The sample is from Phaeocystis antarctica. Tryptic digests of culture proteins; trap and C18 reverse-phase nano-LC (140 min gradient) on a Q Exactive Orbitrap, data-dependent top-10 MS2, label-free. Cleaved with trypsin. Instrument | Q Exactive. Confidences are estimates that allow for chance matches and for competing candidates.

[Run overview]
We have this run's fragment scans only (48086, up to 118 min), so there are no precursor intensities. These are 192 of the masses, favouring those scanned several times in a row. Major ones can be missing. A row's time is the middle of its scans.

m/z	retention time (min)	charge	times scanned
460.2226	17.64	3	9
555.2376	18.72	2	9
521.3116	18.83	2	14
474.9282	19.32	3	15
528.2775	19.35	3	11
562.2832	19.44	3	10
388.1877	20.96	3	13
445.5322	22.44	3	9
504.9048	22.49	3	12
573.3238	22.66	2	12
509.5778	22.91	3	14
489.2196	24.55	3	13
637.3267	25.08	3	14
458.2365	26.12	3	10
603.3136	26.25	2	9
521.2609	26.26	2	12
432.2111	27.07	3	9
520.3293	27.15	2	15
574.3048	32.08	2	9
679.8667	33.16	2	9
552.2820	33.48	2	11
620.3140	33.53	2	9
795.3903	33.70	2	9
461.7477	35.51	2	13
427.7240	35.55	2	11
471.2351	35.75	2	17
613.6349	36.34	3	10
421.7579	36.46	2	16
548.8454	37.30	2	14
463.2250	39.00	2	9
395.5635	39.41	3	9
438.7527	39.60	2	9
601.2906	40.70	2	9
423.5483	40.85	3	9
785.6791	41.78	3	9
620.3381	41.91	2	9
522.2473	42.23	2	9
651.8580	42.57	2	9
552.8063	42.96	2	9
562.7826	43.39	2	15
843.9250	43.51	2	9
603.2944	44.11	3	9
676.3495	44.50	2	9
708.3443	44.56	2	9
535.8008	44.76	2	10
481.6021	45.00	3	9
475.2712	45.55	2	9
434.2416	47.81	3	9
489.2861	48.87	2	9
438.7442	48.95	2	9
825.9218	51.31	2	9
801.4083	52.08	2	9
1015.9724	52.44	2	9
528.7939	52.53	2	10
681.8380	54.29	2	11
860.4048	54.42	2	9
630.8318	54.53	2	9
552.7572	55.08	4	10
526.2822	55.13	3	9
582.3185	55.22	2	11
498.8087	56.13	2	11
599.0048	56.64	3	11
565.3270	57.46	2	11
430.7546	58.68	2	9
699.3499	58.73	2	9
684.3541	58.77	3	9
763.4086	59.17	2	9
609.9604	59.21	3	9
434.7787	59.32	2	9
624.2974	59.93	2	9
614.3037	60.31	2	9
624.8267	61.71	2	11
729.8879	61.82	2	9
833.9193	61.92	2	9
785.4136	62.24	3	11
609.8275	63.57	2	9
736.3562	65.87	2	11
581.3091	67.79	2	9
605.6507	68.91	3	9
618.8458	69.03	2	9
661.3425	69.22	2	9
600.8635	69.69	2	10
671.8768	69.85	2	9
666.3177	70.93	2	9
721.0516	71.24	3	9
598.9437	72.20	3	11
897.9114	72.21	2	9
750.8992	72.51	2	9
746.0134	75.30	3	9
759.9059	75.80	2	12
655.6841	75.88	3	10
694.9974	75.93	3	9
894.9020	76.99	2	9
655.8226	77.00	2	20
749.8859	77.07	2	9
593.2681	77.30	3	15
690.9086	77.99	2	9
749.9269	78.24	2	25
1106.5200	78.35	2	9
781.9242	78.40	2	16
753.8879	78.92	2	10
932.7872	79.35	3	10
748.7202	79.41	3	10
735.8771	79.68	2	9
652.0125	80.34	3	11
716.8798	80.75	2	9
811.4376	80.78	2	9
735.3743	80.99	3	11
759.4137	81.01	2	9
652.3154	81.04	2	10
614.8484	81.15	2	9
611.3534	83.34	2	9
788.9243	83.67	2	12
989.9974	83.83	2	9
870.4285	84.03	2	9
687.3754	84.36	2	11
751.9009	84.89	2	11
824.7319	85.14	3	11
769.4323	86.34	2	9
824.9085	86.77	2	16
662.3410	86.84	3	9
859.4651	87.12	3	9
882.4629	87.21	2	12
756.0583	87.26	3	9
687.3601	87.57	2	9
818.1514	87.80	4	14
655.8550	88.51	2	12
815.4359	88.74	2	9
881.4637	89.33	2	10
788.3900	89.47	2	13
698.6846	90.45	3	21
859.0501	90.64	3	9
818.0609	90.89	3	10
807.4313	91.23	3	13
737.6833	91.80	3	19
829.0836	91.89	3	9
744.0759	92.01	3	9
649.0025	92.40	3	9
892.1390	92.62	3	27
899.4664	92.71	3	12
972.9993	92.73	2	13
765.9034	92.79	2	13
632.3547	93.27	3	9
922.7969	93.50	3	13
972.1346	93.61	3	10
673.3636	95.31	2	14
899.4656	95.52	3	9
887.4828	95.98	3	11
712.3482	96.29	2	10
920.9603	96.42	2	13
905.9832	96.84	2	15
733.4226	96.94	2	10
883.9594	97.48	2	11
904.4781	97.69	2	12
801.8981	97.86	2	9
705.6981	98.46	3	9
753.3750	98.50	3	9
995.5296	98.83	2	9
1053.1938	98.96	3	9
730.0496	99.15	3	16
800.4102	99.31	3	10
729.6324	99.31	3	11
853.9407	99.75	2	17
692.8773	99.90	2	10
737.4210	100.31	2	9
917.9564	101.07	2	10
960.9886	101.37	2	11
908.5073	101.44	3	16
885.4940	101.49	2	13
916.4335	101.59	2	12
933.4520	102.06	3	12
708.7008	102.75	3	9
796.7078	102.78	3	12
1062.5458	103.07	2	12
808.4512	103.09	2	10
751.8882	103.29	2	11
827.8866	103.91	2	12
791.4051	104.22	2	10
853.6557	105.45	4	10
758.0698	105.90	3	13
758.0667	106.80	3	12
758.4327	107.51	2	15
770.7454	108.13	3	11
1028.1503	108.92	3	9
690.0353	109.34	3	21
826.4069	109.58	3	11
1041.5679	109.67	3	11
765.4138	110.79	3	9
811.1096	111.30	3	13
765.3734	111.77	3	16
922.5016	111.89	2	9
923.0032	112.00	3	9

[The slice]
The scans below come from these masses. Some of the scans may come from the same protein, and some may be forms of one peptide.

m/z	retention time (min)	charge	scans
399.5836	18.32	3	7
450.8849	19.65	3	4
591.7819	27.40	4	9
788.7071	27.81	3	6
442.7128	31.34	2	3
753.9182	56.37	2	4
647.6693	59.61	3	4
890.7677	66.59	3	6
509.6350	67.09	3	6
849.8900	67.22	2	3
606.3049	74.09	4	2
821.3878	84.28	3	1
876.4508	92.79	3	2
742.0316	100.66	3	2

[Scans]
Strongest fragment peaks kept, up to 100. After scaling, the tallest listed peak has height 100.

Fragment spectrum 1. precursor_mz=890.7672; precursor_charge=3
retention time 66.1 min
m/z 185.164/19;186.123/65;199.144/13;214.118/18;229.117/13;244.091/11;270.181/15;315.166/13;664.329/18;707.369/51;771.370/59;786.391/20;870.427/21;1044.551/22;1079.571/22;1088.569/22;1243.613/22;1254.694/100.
Sequence: unassigned

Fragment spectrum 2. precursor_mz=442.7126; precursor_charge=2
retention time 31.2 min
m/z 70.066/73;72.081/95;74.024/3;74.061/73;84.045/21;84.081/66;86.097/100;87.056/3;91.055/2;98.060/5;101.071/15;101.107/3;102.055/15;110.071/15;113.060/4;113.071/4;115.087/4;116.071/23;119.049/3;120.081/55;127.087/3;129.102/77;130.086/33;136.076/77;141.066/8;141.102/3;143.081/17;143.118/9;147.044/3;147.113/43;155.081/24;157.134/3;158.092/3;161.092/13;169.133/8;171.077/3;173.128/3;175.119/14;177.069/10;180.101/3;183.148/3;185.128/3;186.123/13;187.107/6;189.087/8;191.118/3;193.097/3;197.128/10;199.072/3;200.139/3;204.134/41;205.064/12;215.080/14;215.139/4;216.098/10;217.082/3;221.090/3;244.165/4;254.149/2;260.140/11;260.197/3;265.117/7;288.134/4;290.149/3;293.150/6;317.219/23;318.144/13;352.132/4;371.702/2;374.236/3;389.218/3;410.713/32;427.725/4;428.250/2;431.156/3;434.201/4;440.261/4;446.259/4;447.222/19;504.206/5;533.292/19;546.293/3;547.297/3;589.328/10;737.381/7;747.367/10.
Sequence: M(ox)GFSELGK (confidence 99%)
Matched peaks:
Imm-E-H2O	84.045
Imm-K-NH3	84.081
Imm-L/I	86.097
Imm-K	101.107
Imm-E	102.055
Imm-F	120.081
y1-H2O	129.102
y1-NH3	130.086
b2-CH4SO	141.066
y1	147.113
a2	177.069
y2-H2O	186.123
y2-NH3	187.107
y2	204.134
b2	205.064
b3-CH4SO	288.134
y3	317.219
b3	352.132
p-CH4SO++	410.713
y4-H2O	428.250
p-NH3++	434.201
y4	446.259
b5-CH4SO	504.206
y5	533.292
y7	737.381

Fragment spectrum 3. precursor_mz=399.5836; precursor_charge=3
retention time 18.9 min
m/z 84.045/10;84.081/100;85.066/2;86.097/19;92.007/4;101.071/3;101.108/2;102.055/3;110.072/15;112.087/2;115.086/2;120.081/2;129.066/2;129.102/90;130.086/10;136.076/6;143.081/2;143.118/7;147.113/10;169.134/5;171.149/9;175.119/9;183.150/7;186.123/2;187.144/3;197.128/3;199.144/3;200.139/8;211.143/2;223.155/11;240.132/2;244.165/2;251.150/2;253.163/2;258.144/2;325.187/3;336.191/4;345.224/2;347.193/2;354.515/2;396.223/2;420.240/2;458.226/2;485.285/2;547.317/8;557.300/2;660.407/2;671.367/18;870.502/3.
Sequence: KVVAKPVQAEK (confidence 90%)
Matched peaks:
Imm-E-H2O	84.045
Imm-K-NH3	84.081
Imm-Q	101.071
a1	101.108
Imm-E	102.055
y1-H2O	129.102
y1-NH3	130.086
y1	147.113
b2-NH3	211.143
y2-H2O	258.144
y6++	336.191
y3	347.193
y4-NH3	458.226
y9++	485.285
y5-NH3	557.300
y6	671.367
y8	870.502

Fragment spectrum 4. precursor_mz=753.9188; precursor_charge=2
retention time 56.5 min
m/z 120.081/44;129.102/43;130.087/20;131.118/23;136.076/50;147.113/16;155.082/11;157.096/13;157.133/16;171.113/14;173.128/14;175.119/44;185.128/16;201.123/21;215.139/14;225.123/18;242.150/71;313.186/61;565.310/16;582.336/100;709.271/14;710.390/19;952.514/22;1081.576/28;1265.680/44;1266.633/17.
Sequence: LQAIEEIQPPVNR (confidence 99%)
Matched peaks:
internal AI-CO	157.133
y1	175.119
internal AI	185.128
b2-NH3	225.123
b2	242.150
b3	313.186
y5-NH3	565.310
y5	582.336
y6	710.390
y8	952.514
y9	1081.576
y11	1265.680

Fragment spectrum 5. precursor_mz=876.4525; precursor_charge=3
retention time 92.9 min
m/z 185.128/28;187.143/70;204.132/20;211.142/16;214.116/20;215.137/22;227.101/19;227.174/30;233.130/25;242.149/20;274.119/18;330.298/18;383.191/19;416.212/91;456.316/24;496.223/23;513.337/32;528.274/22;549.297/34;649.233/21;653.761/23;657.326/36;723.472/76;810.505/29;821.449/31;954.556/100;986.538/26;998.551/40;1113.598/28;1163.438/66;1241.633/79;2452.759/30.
Sequence: AAAEGGVTPM(ox)EQM(ox)LAALGSSPLGPLVK (confidence 90%)
Matched peaks:
b3	214.116
internal ALG	242.149
y4	456.316
y5	513.337
internal PM(ox)EQM(ox)	649.233
y7	723.472
y8	810.505
y10	954.556

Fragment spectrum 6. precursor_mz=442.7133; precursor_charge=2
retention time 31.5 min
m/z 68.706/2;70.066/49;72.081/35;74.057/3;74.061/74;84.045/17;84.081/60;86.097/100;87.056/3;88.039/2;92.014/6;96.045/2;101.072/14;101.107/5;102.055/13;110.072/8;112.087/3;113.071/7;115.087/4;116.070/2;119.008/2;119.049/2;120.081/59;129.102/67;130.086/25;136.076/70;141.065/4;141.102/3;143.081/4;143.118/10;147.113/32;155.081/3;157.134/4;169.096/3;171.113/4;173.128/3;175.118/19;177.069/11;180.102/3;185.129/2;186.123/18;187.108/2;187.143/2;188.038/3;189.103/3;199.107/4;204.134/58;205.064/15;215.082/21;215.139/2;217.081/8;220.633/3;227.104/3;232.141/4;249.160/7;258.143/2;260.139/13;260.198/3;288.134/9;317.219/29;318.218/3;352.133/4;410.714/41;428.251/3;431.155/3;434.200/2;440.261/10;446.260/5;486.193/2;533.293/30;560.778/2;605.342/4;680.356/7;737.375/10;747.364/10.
Same precursor as scan 2 and at about the same time. Shared peaks include scan 2's b2, b3, y1, y2, y3, y4, y5 and y7.
Sequence: M(ox)GFSELGK (confidence 99%)
Matched peaks:
Imm-E-H2O	84.045
Imm-K-NH3	84.081
Imm-L/I	86.097
Imm-K	101.107
Imm-E	102.055
Imm-F	120.081
y1-H2O	129.102
y1-NH3	130.086
b2-CH4SO	141.065
y1	147.113
a2	177.069
y2-H2O	186.123
y2-NH3	187.108
y2	204.134
b2	205.064
y5-H2O++	258.143
b3-CH4SO	288.134
y3	317.219
b3	352.133
p-CH4SO++	410.714
y4-H2O	428.251
p-NH3++	434.200
y4	446.260
y5	533.293
y6	680.356
y7	737.375

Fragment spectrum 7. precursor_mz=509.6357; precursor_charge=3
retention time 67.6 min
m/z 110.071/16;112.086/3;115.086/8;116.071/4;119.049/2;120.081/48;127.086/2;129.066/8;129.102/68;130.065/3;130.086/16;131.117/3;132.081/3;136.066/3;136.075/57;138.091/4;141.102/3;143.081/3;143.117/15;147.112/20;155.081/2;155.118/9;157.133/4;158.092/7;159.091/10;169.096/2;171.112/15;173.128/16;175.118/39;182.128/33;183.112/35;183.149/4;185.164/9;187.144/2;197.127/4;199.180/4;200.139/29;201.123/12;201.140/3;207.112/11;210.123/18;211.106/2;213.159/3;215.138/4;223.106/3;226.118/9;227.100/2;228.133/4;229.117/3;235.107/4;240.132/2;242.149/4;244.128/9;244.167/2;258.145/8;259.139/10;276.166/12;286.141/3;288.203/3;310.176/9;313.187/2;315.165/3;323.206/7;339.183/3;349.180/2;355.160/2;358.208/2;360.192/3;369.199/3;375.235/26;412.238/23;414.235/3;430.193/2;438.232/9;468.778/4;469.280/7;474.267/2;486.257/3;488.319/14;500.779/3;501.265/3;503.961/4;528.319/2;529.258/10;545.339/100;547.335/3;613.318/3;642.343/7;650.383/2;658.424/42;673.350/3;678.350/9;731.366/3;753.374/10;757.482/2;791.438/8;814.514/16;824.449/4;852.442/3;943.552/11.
Sequence: unknown

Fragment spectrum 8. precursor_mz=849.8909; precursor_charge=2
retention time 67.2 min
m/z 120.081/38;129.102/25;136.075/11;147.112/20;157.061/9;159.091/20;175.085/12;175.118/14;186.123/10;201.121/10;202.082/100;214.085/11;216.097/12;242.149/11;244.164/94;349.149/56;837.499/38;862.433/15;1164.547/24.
Sequence: SNFWSSQGIM(ox)DSVPK (confidence 90%)
Matched peaks:
Imm-F	120.081
y1-H2O	129.102
y1	147.112
Imm-W	159.091
b2	202.082
internal SQ	216.097
y2	244.164
b3	349.149
y8	862.433
y11	1164.547

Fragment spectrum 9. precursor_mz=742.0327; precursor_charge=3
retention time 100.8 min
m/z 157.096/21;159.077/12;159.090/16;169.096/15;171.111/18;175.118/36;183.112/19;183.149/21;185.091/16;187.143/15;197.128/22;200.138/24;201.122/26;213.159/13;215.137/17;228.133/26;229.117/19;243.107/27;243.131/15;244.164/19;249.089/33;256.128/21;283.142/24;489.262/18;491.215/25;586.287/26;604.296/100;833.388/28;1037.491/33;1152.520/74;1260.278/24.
Sequence: TM(ox)LELLNQLDGFTQDDNIK (confidence 90%)
Matched peaks:
b2-CH4SO	185.091
internal LN-CO	200.138
internal LD-CO	201.122
internal LE-CO	215.137
internal LN	228.133
internal LD	229.117
internal NQ	243.107
internal LE	243.131
b2	249.089
y4	489.262
b4	491.215
b5-H2O	586.287
b5	604.296
y7	833.388
y9	1037.491
y10	1152.520

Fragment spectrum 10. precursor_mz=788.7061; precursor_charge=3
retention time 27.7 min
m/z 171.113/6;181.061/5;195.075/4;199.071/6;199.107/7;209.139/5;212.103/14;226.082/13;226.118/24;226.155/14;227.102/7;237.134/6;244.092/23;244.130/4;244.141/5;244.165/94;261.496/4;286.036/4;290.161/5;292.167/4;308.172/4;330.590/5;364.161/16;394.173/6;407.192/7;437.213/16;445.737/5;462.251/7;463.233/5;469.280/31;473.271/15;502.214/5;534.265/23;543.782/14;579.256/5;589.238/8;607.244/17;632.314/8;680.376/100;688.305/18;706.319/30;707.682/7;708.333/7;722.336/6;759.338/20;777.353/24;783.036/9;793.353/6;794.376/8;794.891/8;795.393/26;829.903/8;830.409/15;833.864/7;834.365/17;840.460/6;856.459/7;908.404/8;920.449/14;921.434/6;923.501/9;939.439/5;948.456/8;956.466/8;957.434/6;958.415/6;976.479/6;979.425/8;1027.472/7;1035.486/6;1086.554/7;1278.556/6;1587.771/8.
Sequence: ENPEHVAPTSTDYKDPNPQPK (confidence 99%)
Matched peaks:
internal VA	171.113
internal PT	199.107
internal HV-CO	209.139
internal NP	212.103
b2-H2O	226.082
internal PQ	226.118
y2-H2O	226.155
internal PE	227.102
internal HV	237.134
b2	244.092
internal KD	244.130
y2	244.165
y5++	292.167
internal HVA	308.172
internal PEH	364.161
internal DYK	407.192
internal EHVA	437.213
y8++	462.251
internal PEHV	463.233
y4	469.280
internal PTSTD	502.214
internal PEHVA	534.265
y9++	543.782
a5	579.256
b5-H2O	589.238
b5	607.244
y6	680.376
b6-H2O	688.305
b6	706.319
y19+++	707.682
b7-H2O	759.338
b7	777.353
p-NH3+++	783.036
y14++	794.376
y7	795.393
y15++	829.903
y15++ M+1	830.409
b15-H2O++	833.864
b15-NH3++	834.365
y8	923.501
y17-NH3++	939.439
b9-H2O	957.434
b9-NH3	958.415
y9	1086.554
b12	1278.556
y14	1587.771

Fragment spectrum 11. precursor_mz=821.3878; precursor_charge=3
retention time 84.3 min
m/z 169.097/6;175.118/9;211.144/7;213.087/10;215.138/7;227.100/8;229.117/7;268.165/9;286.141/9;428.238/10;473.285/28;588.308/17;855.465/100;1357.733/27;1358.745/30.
Sequence: AAIGDPDSIFNEETM(ox)PGLDANLR (confidence 60%); another sequence or form (confidence 40%)
Matched peaks:
y1	175.118
internal DP	213.087
internal LD	229.117
internal PGL	268.165
internal IGD	286.141
y8++	428.238
y4	473.285
y5	588.308
y8	855.465

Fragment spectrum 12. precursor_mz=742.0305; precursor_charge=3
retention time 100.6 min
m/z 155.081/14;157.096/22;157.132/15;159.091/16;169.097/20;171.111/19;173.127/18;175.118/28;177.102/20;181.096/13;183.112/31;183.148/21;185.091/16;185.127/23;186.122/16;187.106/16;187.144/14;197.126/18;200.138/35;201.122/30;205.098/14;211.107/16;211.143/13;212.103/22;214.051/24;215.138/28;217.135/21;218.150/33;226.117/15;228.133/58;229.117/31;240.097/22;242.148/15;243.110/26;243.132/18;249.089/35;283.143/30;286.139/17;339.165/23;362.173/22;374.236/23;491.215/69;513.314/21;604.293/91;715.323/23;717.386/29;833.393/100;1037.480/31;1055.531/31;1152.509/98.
The same precursor as scan 9 and at about the same time. Shared peaks include scan 9's b2, b4, b5, y7, y9 and y10.
Sequence: TM(ox)LELLNQLDGFTQDDNIK (confidence 99%)
Matched peaks:
b2-CH4SO	185.091
b2	249.089
internal LDG	286.139
b3	362.173
y3	374.236
b4	491.215
b5	604.293
y6-NH3	715.323
b6	717.386
y7	833.393
y9	1037.480
b9-NH3	1055.531
y10	1152.509

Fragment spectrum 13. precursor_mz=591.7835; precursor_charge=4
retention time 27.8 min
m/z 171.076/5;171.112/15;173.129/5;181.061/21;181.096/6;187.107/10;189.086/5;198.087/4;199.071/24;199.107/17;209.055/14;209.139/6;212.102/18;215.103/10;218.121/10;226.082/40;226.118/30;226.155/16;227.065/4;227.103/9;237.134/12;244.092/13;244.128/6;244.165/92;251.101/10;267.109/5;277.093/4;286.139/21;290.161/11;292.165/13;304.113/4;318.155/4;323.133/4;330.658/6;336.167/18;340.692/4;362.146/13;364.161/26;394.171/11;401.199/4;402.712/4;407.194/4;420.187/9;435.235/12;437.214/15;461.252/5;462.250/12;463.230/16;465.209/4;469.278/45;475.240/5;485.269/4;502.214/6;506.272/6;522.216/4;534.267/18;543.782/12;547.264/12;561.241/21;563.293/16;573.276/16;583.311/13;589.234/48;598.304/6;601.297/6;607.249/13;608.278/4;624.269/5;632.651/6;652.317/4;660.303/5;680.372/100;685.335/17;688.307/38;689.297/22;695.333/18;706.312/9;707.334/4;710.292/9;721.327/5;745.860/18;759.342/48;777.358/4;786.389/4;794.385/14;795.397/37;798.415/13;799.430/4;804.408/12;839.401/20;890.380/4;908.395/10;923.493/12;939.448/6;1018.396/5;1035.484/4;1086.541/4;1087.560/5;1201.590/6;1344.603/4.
The same neutral mass as scan 10, in a different charge state and at about the same time. Recurring here: that scan's y5++, y6, y7, y8, y8++, y9, y9++ and y14++.
Sequence: ENPEHVAPTSTDYKDPNPQPK (confidence 99%)
Matched peaks:
internal TS-H2O	171.076
internal VA	171.112
internal PT-H2O	181.096
internal TS	189.086
internal PT	199.107
internal HV-CO	209.139
internal NP	212.102
b2-H2O	226.082
internal PQ	226.118
y2-H2O	226.155
b2-NH3	227.065
internal PE	227.103
internal HV	237.134
b2	244.092
internal KD	244.128
y2	244.165
internal EH	267.109
internal PTS	286.139
y5++	292.165
internal STD	304.113
b3-H2O	323.133
y6++	340.692
internal PEH	364.161
y10+++	401.199
internal DYK	407.194
internal EHVA	437.214
y8++	462.250
internal PEHV	463.230
y4	469.278
internal PTSTD	502.214
internal DYKD	522.216
internal PEHVA	534.267
y9++	543.782
y5	583.311
b5-H2O	589.234
y10++	601.297
b5	607.249
y6	680.372
b6-H2O	688.307
b6-NH3	689.297
y12++	695.333
b6	706.312
b13++	721.327
y13++	745.860
b7-H2O	759.342
b7	777.358
y14++	794.385
y7	795.397
y8	923.493
y17-NH3++	939.448
y9	1086.541
y10	1201.590

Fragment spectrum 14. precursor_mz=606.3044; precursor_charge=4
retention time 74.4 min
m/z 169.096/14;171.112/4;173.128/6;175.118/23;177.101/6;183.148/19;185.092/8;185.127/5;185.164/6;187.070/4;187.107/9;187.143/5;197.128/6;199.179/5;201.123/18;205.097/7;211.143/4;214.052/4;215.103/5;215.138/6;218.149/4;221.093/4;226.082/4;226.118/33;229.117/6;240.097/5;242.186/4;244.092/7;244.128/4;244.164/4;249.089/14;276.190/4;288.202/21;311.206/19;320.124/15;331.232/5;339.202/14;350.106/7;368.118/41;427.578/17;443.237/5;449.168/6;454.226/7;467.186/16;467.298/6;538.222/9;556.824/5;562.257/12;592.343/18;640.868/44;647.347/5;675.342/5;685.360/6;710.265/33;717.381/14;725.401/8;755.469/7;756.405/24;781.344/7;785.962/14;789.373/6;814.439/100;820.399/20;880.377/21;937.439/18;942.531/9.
Sequence: DDHVAGDLGFDPAGLKPAGATELR (confidence 99%)
Matched peaks:
internal PA	169.096
internal VA	171.112
y1	175.118
internal GF-CO	177.101
internal DL-CO	201.123
internal GF	205.097
internal PAG	226.118
internal DL	229.117
internal LK	242.186
internal AGD	244.092
y2	288.202
internal GFD	320.124
internal PAGL	339.202
b3-H2O	350.106
b3	368.118
y13+++	427.578
b4	467.186
internal PAGLK	467.298
b5	538.222
y11++	556.824
y12++	592.343
y13++	640.868
b7	710.265
y7	717.381
y8	814.439
b9	880.377
y9	942.531

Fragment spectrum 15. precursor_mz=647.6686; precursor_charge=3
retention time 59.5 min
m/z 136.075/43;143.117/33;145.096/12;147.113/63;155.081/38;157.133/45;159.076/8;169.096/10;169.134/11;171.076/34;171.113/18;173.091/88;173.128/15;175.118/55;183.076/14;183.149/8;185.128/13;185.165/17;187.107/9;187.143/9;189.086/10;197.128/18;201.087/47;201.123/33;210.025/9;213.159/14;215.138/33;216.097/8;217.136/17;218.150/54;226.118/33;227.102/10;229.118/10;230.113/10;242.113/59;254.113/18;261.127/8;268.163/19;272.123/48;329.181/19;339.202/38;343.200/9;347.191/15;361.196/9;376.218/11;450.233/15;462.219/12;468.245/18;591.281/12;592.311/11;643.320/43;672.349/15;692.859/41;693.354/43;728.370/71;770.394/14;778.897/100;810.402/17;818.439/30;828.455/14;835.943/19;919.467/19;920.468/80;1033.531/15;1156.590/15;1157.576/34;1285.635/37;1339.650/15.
Sequence: EAALTAVEEAQRPLDEAK (confidence 99%)
Matched peaks:
internal AV-CO	143.117
y1	147.113
internal AL-CO	157.133
internal AV	171.113
a2	173.091
b2-H2O	183.076
internal AL	185.128
internal LT-CO	187.143
internal LT-H2O	197.128
b2	201.087
y2-NH3	201.123
internal LT	215.138
y2	218.150
internal VE	229.118
b3-H2O	254.113
b3	272.123
y3-H2O	329.181
y3	347.191
y4	462.219
b5-H2O	468.245
y11++	643.320
y6	672.349
y12++	692.859
y13++	728.370
y14++	778.897
y7	828.455
y10	1156.590
y11	1285.635

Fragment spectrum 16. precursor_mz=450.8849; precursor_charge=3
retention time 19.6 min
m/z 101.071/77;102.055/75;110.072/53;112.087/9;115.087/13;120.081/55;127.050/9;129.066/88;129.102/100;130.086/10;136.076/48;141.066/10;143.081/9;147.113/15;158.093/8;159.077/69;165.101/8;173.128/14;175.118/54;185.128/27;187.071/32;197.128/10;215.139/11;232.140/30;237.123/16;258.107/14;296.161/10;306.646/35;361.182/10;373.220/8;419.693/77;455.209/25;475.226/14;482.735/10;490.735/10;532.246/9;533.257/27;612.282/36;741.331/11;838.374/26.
Sequence: GAELAAPEHNEGR (confidence 99%)
Matched peaks:
a2	101.071
Imm-E	102.055
Imm-H	110.072
Imm-R-NH3	112.087
internal AA-CO	115.087
b2	129.066
internal AA	143.081
y1-NH3	158.093
internal EG-CO	159.077
y1	175.118
internal LA	185.128
internal EG	187.071
y2	232.140
b3	258.107
y5++	306.646
y3	361.182
y7++	419.693
y8++	455.209
y4	475.226
y9++	490.735
y5	612.282
y6	741.331
y7	838.374

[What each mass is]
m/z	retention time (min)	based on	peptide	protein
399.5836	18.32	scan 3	KVVAKPVQAEK	Large ribosomal subunit protein eL24-related N-terminal domain-containing protein (A0A7S0EZX2)
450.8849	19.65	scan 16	GAELAAPEHNEGR	S1 motif domain-containing protein (A0A7S0DZL6)
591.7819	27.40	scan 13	ENPEHVAPTSTDYKDPNPQPK	Large ribosomal subunit protein uL18 C-terminal eukaryotes domain-containing protein (A0A7S0EHJ8)
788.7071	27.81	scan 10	ENPEHVAPTSTDYKDPNPQPK	Large ribosomal subunit protein uL18 C-terminal eukaryotes domain-containing protein (A0A7S0EHJ8)
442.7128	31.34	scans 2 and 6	M(ox)GFSELGK	Uncharacterized protein (A0A7S0EHN4)
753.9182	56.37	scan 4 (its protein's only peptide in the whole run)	LQAIEEIQPPVNR	TauD/TfdA-like domain-containing protein (A0A7S0ER57) (rests on one peptide)
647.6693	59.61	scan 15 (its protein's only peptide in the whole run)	EAALTAVEEAQRPLDEAK	Uncharacterized protein (A0A7S0ED97) (rests on one peptide)
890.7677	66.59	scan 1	unknown	-
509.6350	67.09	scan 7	unknown	-
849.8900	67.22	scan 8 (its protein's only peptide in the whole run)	SNFWSSQGIM(ox)DSVPK	Uncharacterized protein (A0A7S0NFT8) (rests on one peptide)
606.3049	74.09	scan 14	DDHVAGDLGFDPAGLKPAGATELR	Uncharacterized protein (A0A7S0I2E6)
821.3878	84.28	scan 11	AAIGDPDSIFNEETM(ox)PGLDANLR (uncertain)	S1 motif domain-containing protein (A0A7S0DZL6), if the peptide is right
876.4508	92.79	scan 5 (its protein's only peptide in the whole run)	AAAEGGVTPM(ox)EQM(ox)LAALGSSPLGPLVK	Uncharacterized protein (A0A7S0HMH4) (rests on one peptide)
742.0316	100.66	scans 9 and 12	TM(ox)LELLNQLDGFTQDDNIK	AAA+ ATPase domain-containing protein (A0A7S0HI73)